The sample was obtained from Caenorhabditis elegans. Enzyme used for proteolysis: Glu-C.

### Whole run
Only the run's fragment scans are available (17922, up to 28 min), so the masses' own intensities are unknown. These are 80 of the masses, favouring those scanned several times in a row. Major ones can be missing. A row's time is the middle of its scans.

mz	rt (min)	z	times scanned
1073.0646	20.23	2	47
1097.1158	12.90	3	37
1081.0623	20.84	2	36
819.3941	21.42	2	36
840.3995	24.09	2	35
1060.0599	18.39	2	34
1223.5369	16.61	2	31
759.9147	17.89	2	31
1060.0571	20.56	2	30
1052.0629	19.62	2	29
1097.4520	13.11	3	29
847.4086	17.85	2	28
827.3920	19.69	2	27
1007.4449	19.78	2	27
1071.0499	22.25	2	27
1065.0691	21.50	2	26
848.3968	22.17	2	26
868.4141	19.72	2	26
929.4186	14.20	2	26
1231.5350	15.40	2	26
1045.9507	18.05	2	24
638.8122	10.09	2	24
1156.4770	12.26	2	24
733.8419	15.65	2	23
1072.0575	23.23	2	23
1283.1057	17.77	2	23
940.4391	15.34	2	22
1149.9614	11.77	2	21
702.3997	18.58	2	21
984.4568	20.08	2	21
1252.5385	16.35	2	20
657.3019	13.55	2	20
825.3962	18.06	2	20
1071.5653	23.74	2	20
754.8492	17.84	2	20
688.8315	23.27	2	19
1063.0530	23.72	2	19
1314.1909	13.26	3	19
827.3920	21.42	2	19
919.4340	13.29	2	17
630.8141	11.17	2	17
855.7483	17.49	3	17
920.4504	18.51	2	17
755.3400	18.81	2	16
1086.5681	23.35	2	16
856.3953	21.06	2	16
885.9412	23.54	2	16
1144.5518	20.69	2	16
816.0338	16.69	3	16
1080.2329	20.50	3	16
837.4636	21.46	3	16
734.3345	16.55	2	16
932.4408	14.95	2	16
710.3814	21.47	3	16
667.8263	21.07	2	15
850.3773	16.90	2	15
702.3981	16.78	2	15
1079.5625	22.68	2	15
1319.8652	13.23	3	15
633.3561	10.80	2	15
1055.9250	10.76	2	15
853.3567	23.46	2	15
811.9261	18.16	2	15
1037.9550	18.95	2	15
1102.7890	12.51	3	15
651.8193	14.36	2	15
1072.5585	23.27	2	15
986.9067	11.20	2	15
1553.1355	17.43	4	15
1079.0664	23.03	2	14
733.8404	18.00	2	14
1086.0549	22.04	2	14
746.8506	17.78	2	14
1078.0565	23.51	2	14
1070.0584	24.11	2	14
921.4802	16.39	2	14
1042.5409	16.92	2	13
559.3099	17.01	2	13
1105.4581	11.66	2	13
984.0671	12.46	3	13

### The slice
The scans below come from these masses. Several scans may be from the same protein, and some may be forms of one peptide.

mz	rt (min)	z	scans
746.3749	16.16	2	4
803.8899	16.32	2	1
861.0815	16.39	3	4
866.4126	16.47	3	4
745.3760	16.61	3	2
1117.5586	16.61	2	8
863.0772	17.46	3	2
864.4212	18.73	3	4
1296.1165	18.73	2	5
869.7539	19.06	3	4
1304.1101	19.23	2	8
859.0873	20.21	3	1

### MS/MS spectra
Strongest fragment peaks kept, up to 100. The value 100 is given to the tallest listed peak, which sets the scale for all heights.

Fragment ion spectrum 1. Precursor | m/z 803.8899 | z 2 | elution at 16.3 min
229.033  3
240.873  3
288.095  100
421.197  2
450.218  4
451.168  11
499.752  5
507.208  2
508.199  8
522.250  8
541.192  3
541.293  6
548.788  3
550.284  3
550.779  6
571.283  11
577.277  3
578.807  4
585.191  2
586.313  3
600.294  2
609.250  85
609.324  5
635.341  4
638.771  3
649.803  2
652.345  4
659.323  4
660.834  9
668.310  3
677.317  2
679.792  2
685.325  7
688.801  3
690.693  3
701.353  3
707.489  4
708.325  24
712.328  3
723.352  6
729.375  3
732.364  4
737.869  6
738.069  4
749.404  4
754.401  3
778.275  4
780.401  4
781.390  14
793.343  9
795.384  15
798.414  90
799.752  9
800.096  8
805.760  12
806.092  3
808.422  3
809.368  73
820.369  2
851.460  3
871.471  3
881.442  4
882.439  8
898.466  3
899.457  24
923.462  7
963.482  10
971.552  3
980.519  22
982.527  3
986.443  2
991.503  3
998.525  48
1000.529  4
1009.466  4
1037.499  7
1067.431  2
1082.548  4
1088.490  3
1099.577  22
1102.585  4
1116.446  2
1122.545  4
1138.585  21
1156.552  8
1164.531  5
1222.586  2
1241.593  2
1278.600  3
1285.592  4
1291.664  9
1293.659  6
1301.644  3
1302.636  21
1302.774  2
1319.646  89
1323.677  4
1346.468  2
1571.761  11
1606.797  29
Matched peaks: 508.199 (y5), 609.250 (y6 +T), 708.325 (y7 +V), 809.368 (y8 +T), 1164.531 (y11 +QNI), 1278.600 (y12 +N), 571.283 (b5), 685.325 (b6 +N), 798.414 (b7 +I), 899.457 (b8 +T), 998.525 (b9 +V), 1099.577 (b10 +T), 1319.646 (b12 +GY), 668.310 (b6-17), 780.401 (b7-18), 781.390 (b7-17), 881.442 (b8-18), 882.439 (b8-17), 980.519 (b9-18), 1082.548 (b10-17), 1138.585 (b11-18), 1301.644 (b12-18), 1302.636 (b12-17), 1291.664 (a12), 795.384 (precursor-17^2)
Top hit: TQVNQNITVTGYPGD
Probability: 0.99
From: Glutamyl endopeptidase (sspA, P0C1U8, Staphylococcus aureus), a common contaminant

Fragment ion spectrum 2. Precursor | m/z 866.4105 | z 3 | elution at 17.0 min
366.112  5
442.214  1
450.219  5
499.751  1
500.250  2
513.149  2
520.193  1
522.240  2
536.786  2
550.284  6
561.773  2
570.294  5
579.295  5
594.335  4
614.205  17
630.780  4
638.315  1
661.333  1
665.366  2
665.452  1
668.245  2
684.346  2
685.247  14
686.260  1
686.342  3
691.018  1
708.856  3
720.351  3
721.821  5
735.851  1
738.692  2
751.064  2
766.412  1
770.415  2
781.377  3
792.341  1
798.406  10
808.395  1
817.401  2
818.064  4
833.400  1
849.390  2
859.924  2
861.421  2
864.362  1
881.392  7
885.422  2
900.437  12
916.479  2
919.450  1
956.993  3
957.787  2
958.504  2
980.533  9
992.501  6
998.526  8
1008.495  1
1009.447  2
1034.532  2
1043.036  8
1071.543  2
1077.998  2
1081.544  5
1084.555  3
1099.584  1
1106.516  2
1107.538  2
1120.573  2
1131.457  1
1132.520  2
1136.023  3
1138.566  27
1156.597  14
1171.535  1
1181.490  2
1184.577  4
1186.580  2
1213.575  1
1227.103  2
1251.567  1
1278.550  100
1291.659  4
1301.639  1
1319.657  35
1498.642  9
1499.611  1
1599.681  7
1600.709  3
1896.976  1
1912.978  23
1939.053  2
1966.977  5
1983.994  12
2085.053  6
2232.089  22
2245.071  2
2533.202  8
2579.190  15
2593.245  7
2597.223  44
Relative to scan 1, the neutral mass is about 990.44 Da heavier. The peaks in common include that scan's b7, b9, b10 and b12. Moved by the same mass: that scan's y5 to 1498.642 (y13 here), y6 to 1599.681 (y14 here).
Matched peaks: 614.205 (y4), 685.247 (y5 +A), 1009.447 (y8 +KPV), 1278.550 (y11 +PGD), 1498.642 (y13 +GY), 1599.681 (y14 +T), 1077.998 (y19^2), 1184.577 (y21^2 +VN), 798.406 (b7), 998.526 (b9 +TV), 1099.584 (b10 +T), 1156.597 (b11 +G), 1319.657 (b12 +Y), 1912.978 (b18), 956.993 (b18^2), 1983.994 (b19 +A), 992.501 (b19^2), 2085.053 (b20 +T), 1043.036 (b20^2), 2232.089 (b21 +M[Oxidation]), 630.780 (y11-18^2), 781.377 (b7-17), 980.533 (b9-18), 1081.544 (b10-18), 1138.566 (b11-18), 1301.639 (b12-18), 1966.977 (b19-17), 1034.532 (b20-17^2), 1107.538 (b21-18^2), 770.415 (a7), 1291.659 (a12), 2597.223 (precursor), 366.112 (internal M[Oxidation]W[Dioxidation])
Top hit: TQVNQNITVTGYPGDKPVATM[Oxidation]W[Dioxidation]E
Probability: 0.85
Other candidates: something else (0.15)
From: Glutamyl endopeptidase (sspA, P0C1U8, Staphylococcus aureus), a common contaminant

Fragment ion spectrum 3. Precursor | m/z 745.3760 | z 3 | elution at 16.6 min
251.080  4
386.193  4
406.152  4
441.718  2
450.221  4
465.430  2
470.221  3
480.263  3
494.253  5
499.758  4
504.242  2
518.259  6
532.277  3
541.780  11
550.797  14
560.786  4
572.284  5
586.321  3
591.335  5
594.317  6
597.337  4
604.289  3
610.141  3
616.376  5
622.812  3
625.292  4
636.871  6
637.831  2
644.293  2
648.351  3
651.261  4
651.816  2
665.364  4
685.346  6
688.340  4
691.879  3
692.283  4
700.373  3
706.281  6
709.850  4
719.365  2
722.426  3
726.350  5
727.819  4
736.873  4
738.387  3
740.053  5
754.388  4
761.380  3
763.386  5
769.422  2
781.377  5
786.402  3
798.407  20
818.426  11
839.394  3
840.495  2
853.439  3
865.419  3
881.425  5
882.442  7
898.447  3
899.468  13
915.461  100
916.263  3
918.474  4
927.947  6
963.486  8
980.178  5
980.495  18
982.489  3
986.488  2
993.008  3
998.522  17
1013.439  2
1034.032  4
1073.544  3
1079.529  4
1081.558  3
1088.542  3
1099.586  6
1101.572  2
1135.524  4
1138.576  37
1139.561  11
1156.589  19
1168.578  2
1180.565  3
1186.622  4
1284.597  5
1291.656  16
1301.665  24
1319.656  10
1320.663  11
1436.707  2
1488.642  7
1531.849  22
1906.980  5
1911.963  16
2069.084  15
Against scan 1, the neutral mass is about 627.34 Da heavier. The peaks in common include scan 1's b7, b8, b9, b10 and b12. Shifted by that mass: scan 1's y5 to 1135.524 (y11 here), y8 to 1436.707 (y14 here).
Matched peaks: 518.259 (y5), 761.380 (y7 +DK), 915.461 (y9 +PG), 1135.524 (y11 +GY), 1436.707 (y14 +TVT), 798.407 (b7), 899.468 (b8 +T), 998.522 (b9 +V), 1099.586 (b10 +T), 1156.589 (b11 +G), 1319.656 (b12 +Y), 898.447 (y9-17), 709.850 (y14-18^2), 781.377 (b7-17), 882.442 (b8-17), 1081.558 (b10-18), 1138.576 (b11-18), 1139.561 (b11-17), 1301.665 (b12-18), 1034.032 (b20-18^2), 1291.656 (a12), 1320.663 (b12 13C)
Top hit: TQVNQNITVTGYPGDKPVATM
Probability: 0.90
From: Glutamyl endopeptidase (sspA, P0C1U8, Staphylococcus aureus), a common contaminant

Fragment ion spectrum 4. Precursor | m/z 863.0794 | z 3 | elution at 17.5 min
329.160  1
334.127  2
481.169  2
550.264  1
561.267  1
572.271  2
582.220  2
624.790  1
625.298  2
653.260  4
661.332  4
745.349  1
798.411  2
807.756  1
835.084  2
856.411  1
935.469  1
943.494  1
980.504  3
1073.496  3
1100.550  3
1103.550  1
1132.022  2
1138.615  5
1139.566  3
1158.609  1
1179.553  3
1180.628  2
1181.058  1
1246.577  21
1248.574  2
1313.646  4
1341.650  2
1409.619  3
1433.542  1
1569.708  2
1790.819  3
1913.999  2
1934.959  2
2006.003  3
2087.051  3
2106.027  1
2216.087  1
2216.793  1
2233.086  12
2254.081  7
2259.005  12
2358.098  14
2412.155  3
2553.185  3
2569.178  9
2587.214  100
Matched peaks: none
Top hit: unknown

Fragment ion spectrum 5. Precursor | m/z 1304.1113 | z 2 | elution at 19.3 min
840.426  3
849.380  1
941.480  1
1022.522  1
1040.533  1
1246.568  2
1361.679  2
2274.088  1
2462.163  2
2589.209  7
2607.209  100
Matched peaks: 849.380 (y7), 1246.568 (y11), 840.426 (b7), 941.480 (b8 +T), 1040.533 (b9 +V), 1361.679 (b12 +TGY), 2274.088 (b21), 1022.522 (b9-18)
Top hit: [Acetyl]-TQVNQNITVTGYPGDKPVATM[Oxidation]WE
Probability: 0.35
Other candidates: something else (0.65)
From: Glutamyl endopeptidase (sspA, P0C1U8, Staphylococcus aureus), a common contaminant, if the peptide is right

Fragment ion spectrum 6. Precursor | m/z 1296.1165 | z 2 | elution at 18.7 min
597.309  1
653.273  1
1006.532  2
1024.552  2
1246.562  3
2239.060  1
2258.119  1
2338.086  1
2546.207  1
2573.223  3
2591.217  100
Matched peaks: 1246.562 (y11), 597.309 (b5), 1024.552 (b9), 2258.119 (b21), 1006.532 (b9-18)
Top hit: [Delta:H(2)C(2)]-TQVNQNITVTGYPGDKPVATM[Oxidation]WE
Probability: 0.35
Other candidates: something else (0.65)
From: Glutamyl endopeptidase (sspA, P0C1U8, Staphylococcus aureus), a common contaminant, if the peptide is right

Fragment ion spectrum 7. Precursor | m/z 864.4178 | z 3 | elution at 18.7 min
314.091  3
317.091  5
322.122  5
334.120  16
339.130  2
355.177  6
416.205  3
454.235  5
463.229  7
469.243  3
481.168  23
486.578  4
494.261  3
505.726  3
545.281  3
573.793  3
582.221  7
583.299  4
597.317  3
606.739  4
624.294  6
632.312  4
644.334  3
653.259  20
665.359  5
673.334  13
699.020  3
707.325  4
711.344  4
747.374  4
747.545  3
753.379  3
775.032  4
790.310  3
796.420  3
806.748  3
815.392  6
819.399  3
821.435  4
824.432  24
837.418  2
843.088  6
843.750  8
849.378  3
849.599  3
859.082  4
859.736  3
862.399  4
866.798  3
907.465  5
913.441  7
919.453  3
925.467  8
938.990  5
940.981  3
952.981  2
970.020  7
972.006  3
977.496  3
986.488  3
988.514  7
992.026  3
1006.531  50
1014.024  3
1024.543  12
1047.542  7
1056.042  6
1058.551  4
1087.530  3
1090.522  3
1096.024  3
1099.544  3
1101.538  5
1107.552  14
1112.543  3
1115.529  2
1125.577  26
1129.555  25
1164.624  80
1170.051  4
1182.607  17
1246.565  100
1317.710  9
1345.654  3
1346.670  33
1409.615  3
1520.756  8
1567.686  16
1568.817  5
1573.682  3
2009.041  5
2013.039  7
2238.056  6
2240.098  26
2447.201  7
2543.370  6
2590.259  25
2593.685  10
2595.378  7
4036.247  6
Matched peaks: 481.168 (y3 +M[Oxidation]WE), 582.221 (y4 +T), 653.259 (y5 +A), 849.378 (y7 +PV), 1246.565 (y11), 1409.615 (y12 +Y), 1567.686 (y14 +TG), 469.243 (b4), 711.344 (b6 +QN), 824.432 (b7 +I), 925.467 (b8 +T), 1024.543 (b9 +V), 1125.577 (b10 +T), 1182.607 (b11 +G), 1345.654 (b12 +Y), 1056.042 (b20^2), 1129.555 (b21^2 +M[Oxidation]), 2447.201 (y22-17), 907.465 (b8-18), 1006.531 (b9-18), 1164.624 (b11-18), 1047.542 (b20-17^2), 2240.098 (b21-18), 843.088 (precursor-64^3), 334.120 (internal M[Oxidation]W)
Top hit: [Delta:H(2)C(2)]-TQVNQNITVTGYPGDKPVATM[Oxidation]WE
Probability: 0.70
Other candidates: something else (0.30)
From: Glutamyl endopeptidase (sspA, P0C1U8, Staphylococcus aureus), a common contaminant, if the peptide is right

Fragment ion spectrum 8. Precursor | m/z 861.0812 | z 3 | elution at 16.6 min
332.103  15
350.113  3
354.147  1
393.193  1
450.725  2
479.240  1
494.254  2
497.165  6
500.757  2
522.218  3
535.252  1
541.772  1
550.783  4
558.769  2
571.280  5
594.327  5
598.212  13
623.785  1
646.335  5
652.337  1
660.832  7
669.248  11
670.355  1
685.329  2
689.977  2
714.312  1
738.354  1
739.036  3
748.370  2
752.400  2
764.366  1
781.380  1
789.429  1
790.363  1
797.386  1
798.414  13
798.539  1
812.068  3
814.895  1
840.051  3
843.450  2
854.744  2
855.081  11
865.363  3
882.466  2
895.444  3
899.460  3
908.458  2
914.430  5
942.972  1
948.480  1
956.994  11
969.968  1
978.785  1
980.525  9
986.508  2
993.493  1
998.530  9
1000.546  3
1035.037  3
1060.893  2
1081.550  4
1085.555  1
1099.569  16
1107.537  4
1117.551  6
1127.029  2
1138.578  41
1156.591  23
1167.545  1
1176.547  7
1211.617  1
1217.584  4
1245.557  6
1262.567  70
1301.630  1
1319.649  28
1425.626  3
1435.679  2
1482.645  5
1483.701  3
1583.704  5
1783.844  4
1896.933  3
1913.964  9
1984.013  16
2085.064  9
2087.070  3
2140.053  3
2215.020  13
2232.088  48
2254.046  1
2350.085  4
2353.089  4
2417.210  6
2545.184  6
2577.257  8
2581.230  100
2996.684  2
Compared with scan 2, the neutral mass is about 15.99 Da lighter. Shared peaks include scan 2's b9, b10, b11, b12, b18^2, b19, b20 and b21. Moved by the same mass: scan 2's y4 to 598.212, y5 to 669.248, y11 to 1262.567, y13 to 1482.645, y14 to 1583.704.
Matched peaks: 497.165 (y3 +M[Oxidation]W[Oxidation]E), 598.212 (y4 +T), 669.248 (y5 +A), 865.363 (y7 +PV), 1262.567 (y11), 1425.626 (y12 +Y), 1482.645 (y13 +G), 1583.704 (y14 +T), 1783.844 (y16 +TV), 1896.933 (y17 +I), 1127.029 (y20^2 +NQN), 1176.547 (y21^2 +V), 571.280 (b5), 685.329 (b6 +N), 798.414 (b7 +I), 899.460 (b8 +T), 998.530 (b9 +V), 1099.569 (b10 +T), 1156.591 (b11 +G), 1319.649 (b12 +Y), 956.994 (b18^2), 1984.013 (b19 +A), 2085.064 (b20 +T), 2232.088 (b21 +M[Oxidation]), 1217.584 (b22^2 +W[Oxidation]), 1245.557 (y11-17), 1167.545 (y21-18^2), 781.380 (b7-17), 980.525 (b9-18), 1081.550 (b10-18), 1138.578 (b11-18), 1301.630 (b12-18), 948.480 (b18-17^2), 1107.537 (b21-18^2), 855.081 (precursor-18^3), 350.113 (internal M[Oxidation]W[Oxidation])
Top hit: TQVNQNITVTGYPGDKPVATM[Oxidation]W[Oxidation]E
Probability: 0.90
From: Glutamyl endopeptidase (sspA, P0C1U8, Staphylococcus aureus), a common contaminant

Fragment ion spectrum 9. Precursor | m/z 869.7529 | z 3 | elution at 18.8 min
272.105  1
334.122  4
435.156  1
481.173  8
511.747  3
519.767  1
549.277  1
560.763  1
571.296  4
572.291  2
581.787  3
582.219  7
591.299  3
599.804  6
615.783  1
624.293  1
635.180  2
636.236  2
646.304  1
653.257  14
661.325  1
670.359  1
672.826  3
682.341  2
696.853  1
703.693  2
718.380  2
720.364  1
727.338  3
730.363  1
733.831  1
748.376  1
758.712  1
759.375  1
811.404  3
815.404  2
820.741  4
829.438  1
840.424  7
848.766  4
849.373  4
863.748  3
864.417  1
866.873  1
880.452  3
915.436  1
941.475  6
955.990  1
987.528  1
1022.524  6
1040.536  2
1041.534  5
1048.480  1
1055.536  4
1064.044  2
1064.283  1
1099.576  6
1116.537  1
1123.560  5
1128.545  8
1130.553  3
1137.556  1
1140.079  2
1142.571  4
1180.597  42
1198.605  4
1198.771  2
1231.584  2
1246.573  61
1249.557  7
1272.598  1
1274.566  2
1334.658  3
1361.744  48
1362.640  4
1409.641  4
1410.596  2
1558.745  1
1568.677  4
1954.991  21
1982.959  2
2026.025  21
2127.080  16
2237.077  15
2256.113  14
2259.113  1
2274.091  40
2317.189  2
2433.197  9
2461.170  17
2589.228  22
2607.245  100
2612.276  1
Matched peaks: 481.173 (y3 +M[Oxidation]WE), 582.219 (y4 +T), 653.257 (y5 +A), 849.373 (y7 +PV), 1246.573 (y11), 1409.641 (y12 +Y), 733.831 (y13^2 +G), 2237.077 (y20), 727.338 (b6), 840.424 (b7 +I), 941.475 (b8 +T), 1040.536 (b9 +V), 1198.605 (b11 +TG), 1954.991 (b18), 2026.025 (b19 +A), 2127.080 (b20 +T), 1064.044 (b20^2), 2274.091 (b21 +M[Oxidation]), 1137.556 (b21^2), 1022.524 (b9-18), 1123.560 (b10-18), 1180.597 (b11-18), 1055.536 (b20-17^2), 2256.113 (b21-18), 1128.545 (b21-18^2), 863.748 (precursor-18^3), 2607.245 (precursor), 334.122 (internal M[Oxidation]W)
Top hit: [Acetyl]-TQVNQNITVTGYPGDKPVATM[Oxidation]WE
Probability: 0.65
Other candidates: something else (0.35)
From: Glutamyl endopeptidase (sspA, P0C1U8, Staphylococcus aureus), a common contaminant, if the peptide is right

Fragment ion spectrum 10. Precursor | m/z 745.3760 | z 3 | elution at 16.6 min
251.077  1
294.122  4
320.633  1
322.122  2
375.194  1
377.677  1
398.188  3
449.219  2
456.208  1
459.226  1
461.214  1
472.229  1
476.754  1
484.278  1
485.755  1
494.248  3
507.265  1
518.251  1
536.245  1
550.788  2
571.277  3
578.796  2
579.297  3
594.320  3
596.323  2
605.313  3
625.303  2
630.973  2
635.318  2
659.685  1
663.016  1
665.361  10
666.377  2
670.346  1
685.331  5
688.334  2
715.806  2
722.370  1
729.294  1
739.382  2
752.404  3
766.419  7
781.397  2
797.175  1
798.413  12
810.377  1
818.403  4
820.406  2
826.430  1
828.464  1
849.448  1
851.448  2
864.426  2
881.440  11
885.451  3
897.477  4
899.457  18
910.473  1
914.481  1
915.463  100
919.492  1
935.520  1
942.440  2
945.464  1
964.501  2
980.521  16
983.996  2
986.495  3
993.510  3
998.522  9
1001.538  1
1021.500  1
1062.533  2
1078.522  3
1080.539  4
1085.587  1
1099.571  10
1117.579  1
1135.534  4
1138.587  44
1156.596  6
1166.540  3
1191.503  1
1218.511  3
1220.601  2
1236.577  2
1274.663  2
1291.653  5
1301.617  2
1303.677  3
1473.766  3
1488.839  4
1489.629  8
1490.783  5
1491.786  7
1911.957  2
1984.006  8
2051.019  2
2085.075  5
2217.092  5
The same precursor as scan 3 and at about the same time. The peaks in common include that scan's b7, b8, b9, b10, b11, y9 and y11.
Matched peaks: 818.403 (y8), 915.463 (y9 +P), 1078.522 (y10 +Y), 1135.534 (y11 +G), 1236.577 (y12 +T), 571.277 (b5), 685.331 (b6 +N), 798.413 (b7 +I), 899.457 (b8 +T), 998.522 (b9 +V), 1099.571 (b10 +T), 1156.596 (b11 +G), 1984.006 (b19), 2085.075 (b20 +T), 781.397 (b7-17), 881.440 (b8-18), 980.521 (b9-18), 1138.587 (b11-18), 983.996 (b19-17^2), 739.382 (precursor-18^3), 594.320 (internal PGDKPV)
Top hit: TQVNQNITVTGYPGDKPVATM
Probability: 0.99
From: Glutamyl endopeptidase (sspA, P0C1U8, Staphylococcus aureus), a common contaminant

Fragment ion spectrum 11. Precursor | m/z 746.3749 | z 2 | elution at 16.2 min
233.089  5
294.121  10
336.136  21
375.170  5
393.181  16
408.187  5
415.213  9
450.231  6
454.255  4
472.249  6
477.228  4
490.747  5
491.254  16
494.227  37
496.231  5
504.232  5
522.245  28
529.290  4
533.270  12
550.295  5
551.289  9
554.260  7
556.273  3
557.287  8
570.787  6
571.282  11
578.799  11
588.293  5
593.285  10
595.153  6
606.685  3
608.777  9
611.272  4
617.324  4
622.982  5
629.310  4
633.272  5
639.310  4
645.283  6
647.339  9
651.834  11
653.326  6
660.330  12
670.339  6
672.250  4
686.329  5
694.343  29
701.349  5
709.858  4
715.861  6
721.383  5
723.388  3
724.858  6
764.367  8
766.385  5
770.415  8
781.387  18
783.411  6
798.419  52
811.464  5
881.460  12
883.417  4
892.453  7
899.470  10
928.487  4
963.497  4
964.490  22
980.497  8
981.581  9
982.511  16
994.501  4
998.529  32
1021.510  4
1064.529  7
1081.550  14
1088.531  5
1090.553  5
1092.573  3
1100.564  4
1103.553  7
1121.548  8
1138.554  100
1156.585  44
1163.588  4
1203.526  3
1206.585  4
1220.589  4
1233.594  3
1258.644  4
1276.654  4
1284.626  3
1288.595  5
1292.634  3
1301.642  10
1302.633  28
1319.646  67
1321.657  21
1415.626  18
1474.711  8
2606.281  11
Compared with scan 1, this peptide measures about 115.03 Da lighter. The peaks in common include scan 1's b5, b7, b8, b9 and b12. Moved by the same mass: that scan's y6 to 494.227 (y5 here), y7 to 593.285 (y6 here), y8 to 694.343 (y7 here), y12 to 1163.588 (y11 here).
Matched peaks: 393.181 (y4), 494.227 (y5 +T), 593.285 (y6 +V), 694.343 (y7 +T), 1163.588 (y11), 571.282 (b5), 798.419 (b7 +NI), 899.470 (b8 +T), 998.529 (b9 +V), 1156.585 (b11 +TG), 1319.646 (b12 +Y), 375.170 (y4-18), 554.260 (b5-17), 781.387 (b7-17), 881.460 (b8-18), 980.497 (b9-18), 1081.550 (b10-18), 1301.642 (b12-18), 1302.633 (b12-17), 770.415 (a7)
Top hit: TQVNQNITVTGYPG
Probability: 0.99
From: Glutamyl endopeptidase (sspA, P0C1U8, Staphylococcus aureus), a common contaminant

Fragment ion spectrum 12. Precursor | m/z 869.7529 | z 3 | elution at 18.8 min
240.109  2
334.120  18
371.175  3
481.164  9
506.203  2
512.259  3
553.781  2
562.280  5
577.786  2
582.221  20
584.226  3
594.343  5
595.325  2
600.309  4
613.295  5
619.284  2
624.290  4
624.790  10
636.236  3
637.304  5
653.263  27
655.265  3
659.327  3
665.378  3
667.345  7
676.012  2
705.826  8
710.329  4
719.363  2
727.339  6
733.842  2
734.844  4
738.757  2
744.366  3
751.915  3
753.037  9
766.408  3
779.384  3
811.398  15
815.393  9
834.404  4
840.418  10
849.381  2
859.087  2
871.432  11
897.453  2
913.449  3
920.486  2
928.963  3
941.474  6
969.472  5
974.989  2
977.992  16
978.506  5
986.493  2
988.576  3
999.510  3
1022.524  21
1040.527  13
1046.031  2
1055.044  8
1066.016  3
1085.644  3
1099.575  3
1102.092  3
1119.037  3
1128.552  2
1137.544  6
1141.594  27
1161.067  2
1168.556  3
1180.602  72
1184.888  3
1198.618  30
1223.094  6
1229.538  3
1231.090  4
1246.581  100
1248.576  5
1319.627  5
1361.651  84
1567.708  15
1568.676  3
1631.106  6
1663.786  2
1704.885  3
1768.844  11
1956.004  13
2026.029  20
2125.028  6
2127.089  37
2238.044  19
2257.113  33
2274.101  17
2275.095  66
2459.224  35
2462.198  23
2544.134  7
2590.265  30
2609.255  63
Matched peaks: 582.221 (y4), 653.263 (y5 +A), 849.381 (y7 +PV), 1246.581 (y11), 733.842 (y13^2 +GY), 1567.708 (y14 +T), 1119.037 (y20^2), 1168.556 (y21^2 +V), 779.384 (y21^3), 613.295 (b5), 727.339 (b6 +N), 840.418 (b7 +I), 941.474 (b8 +T), 1040.527 (b9 +V), 1141.594 (b10 +T), 1198.618 (b11 +G), 1361.651 (b12 +Y), 977.992 (b18^2), 2026.029 (b19 +A), 2127.089 (b20 +T), 2274.101 (b21 +M[Oxidation]), 1137.544 (b21^2), 1229.538 (y11-17), 1022.524 (b9-18), 1180.602 (b11-18), 871.432 (b16-17^2), 969.472 (b18-17^2), 1055.044 (b20-18^2), 2257.113 (b21-17), 1128.552 (b21-18^2), 334.120 (internal M[Oxidation]W)
Top hit: [Acetyl]-TQVNQNITVTGYPGDKPVATM[Oxidation]WE
Probability: 0.70
Other candidates: something else (0.30)
From: Glutamyl endopeptidase (sspA, P0C1U8, Staphylococcus aureus), a common contaminant, if the peptide is right

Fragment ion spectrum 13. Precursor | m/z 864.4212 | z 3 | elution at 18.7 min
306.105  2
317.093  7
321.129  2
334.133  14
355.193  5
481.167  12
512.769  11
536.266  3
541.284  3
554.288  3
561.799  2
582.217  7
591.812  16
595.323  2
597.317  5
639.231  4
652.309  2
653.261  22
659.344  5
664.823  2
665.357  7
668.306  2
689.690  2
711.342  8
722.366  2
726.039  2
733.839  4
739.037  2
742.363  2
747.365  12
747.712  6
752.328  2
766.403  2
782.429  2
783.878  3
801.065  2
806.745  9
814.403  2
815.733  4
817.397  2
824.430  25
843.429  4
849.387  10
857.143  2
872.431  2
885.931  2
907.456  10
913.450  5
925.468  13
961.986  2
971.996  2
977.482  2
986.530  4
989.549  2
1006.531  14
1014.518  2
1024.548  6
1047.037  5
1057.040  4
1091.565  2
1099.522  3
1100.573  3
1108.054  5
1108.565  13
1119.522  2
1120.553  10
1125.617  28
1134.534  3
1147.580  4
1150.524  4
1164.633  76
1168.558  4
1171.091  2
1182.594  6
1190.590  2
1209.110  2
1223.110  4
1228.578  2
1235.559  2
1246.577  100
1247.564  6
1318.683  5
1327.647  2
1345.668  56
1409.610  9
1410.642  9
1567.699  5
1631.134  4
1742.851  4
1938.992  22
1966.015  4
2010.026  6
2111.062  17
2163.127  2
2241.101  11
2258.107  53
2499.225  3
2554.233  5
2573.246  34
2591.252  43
Matched peaks: 481.167 (y3 +M[Oxidation]WE), 582.217 (y4 +T), 653.261 (y5 +A), 752.328 (y6 +V), 849.387 (y7 +P), 977.482 (y8 +K), 1246.577 (y11 +PGD), 733.839 (y13^2 +GY), 1567.699 (y14 +T), 1168.558 (y21^2), 355.193 (b3 +[Delta:H(2)C(2)]-TQV), 711.342 (b6 +NQN), 824.430 (b7 +I), 925.468 (b8 +T), 1024.548 (b9 +V), 1182.594 (b11 +TG), 1345.668 (b12 +Y), 1742.851 (b16), 1938.992 (b18 +PV), 2010.026 (b19 +A), 2111.062 (b20 +T), 2258.107 (b21 +M[Oxidation]), 1228.578 (y11-18), 907.456 (b8-18), 1006.531 (b9-18), 1108.565 (b10-17), 1327.647 (b12-18), 1047.037 (b20-18^2), 2241.101 (b21-17), 1120.553 (b21-18^2), 2591.252 (precursor)
Top hit: [Delta:H(2)C(2)]-TQVNQNITVTGYPGDKPVATM[Oxidation]WE
Probability: 0.70
Other candidates: something else (0.30)
From: Glutamyl endopeptidase (sspA, P0C1U8, Staphylococcus aureus), a common contaminant, if the peptide is right

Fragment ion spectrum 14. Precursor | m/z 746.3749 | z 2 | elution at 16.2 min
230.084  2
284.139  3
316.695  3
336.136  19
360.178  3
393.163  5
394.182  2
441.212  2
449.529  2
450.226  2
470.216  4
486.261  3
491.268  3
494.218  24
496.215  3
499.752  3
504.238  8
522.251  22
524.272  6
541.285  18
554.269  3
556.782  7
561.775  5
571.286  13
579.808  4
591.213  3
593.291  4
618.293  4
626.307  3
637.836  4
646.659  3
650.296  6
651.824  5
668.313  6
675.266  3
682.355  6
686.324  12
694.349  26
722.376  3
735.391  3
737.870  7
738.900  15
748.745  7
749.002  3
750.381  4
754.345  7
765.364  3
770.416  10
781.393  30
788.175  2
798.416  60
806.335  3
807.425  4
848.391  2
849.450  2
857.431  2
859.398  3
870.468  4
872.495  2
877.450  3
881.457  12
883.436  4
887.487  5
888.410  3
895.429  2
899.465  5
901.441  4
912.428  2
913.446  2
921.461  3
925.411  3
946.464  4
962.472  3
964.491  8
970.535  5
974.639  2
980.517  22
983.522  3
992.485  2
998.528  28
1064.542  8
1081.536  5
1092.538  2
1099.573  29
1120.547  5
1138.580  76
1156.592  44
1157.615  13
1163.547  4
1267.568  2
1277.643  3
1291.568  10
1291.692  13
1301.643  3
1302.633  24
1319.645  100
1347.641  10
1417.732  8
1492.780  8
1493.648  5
The same precursor as scan 11 and at about the same time. The peaks in common include that scan's b7, b8, b9, b11, b12, y5, y6 and y7.
Matched peaks: 494.218 (y5), 593.291 (y6 +V), 694.349 (y7 +T), 807.425 (y8 +I), 921.461 (y9 +N), 1163.547 (y11 +NQ), 571.286 (b5), 798.416 (b7 +NI), 899.465 (b8 +T), 998.528 (b9 +V), 1099.573 (b10 +T), 1156.592 (b11 +G), 1319.645 (b12 +Y), 668.313 (b6-17), 781.393 (b7-17), 881.457 (b8-18), 980.517 (b9-18), 1138.580 (b11-18), 1301.643 (b12-18), 1302.633 (b12-17), 770.416 (a7), 970.535 (a9), 737.870 (precursor-17^2)
Top hit: TQVNQNITVTGYPG
Probability: 0.99
From: Glutamyl endopeptidase (sspA, P0C1U8, Staphylococcus aureus), a common contaminant

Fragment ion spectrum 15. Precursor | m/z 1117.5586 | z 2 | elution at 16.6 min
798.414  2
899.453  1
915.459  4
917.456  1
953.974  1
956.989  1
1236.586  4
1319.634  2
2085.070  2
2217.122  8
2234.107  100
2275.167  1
The same neutral mass as scan 3, in a different charge state and at about the same time. Recurring here: scan 3's b7, b8, b12 and y9.
Matched peaks: 915.459 (y9), 1236.586 (y12 +TGY), 798.414 (b7), 899.453 (b8 +T), 1319.634 (b12), 956.989 (b18^2), 2085.070 (b20 +AT), 2234.107 (precursor)
Top hit: TQVNQNITVTGYPGDKPVATM
Probability: 0.90
From: Glutamyl endopeptidase (sspA, P0C1U8, Staphylococcus aureus), a common contaminant

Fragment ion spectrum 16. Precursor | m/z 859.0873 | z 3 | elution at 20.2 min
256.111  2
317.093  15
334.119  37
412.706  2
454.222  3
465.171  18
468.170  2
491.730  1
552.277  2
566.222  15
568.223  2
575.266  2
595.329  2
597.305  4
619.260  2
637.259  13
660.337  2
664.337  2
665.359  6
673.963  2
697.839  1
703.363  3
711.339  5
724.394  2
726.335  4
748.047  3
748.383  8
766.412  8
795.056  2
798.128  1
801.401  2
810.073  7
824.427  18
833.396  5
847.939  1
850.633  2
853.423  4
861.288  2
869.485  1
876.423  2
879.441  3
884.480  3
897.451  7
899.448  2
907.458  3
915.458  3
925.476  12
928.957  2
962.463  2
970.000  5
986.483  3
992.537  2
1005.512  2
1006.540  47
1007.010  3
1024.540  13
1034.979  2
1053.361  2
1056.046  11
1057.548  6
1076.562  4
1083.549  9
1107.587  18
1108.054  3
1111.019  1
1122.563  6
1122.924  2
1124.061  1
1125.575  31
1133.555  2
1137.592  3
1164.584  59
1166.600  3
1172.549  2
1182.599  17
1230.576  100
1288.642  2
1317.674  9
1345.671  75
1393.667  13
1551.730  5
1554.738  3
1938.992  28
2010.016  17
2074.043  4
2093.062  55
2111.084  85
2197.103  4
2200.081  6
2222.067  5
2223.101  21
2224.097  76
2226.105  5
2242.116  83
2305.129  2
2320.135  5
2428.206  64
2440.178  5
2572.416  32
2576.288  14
Matched peaks: none
Top hit: no confident match

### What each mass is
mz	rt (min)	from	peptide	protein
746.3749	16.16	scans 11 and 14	TQVNQNITVTGYPG	sspA of Staphylococcus aureus, a contaminant
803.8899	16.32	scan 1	TQVNQNITVTGYPGD	sspA of Staphylococcus aureus, a contaminant
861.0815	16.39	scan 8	TQVNQNITVTGYPGDKPVATM[Oxidation]W[Oxidation]E	sspA of Staphylococcus aureus, a contaminant
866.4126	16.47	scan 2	TQVNQNITVTGYPGDKPVATM[Oxidation]W[Dioxidation]E	sspA of Staphylococcus aureus, a contaminant
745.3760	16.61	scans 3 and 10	TQVNQNITVTGYPGDKPVATM	sspA of Staphylococcus aureus, a contaminant
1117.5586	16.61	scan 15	TQVNQNITVTGYPGDKPVATM	sspA of Staphylococcus aureus, a contaminant
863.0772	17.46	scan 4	unknown	-
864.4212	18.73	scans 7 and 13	[Delta:H(2)C(2)]-TQVNQNITVTGYPGDKPVATM[Oxidation]WE (uncertain)	sspA of Staphylococcus aureus, a contaminant, if the peptide is right
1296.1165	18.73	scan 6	[Delta:H(2)C(2)]-TQVNQNITVTGYPGDKPVATM[Oxidation]WE (only a guess)	sspA of Staphylococcus aureus, a contaminant, if the peptide is right
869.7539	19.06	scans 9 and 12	[Acetyl]-TQVNQNITVTGYPGDKPVATM[Oxidation]WE (uncertain)	sspA of Staphylococcus aureus, a contaminant, if the peptide is right
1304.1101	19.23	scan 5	[Acetyl]-TQVNQNITVTGYPGDKPVATM[Oxidation]WE (only a guess)	sspA of Staphylococcus aureus, a contaminant, if the peptide is right
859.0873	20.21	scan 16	unknown	-

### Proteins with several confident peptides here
- Scans 1, 2, 3, 8, 10, 11, 14 and 15: 4 peptides of Glutamyl endopeptidase (sspA, P0C1U8, Staphylococcus aureus), a common contaminant. These scans cover residues 191-213 of its 336 residues. Scans 5, 6, 7, 9, 12 and 13 may belong here too.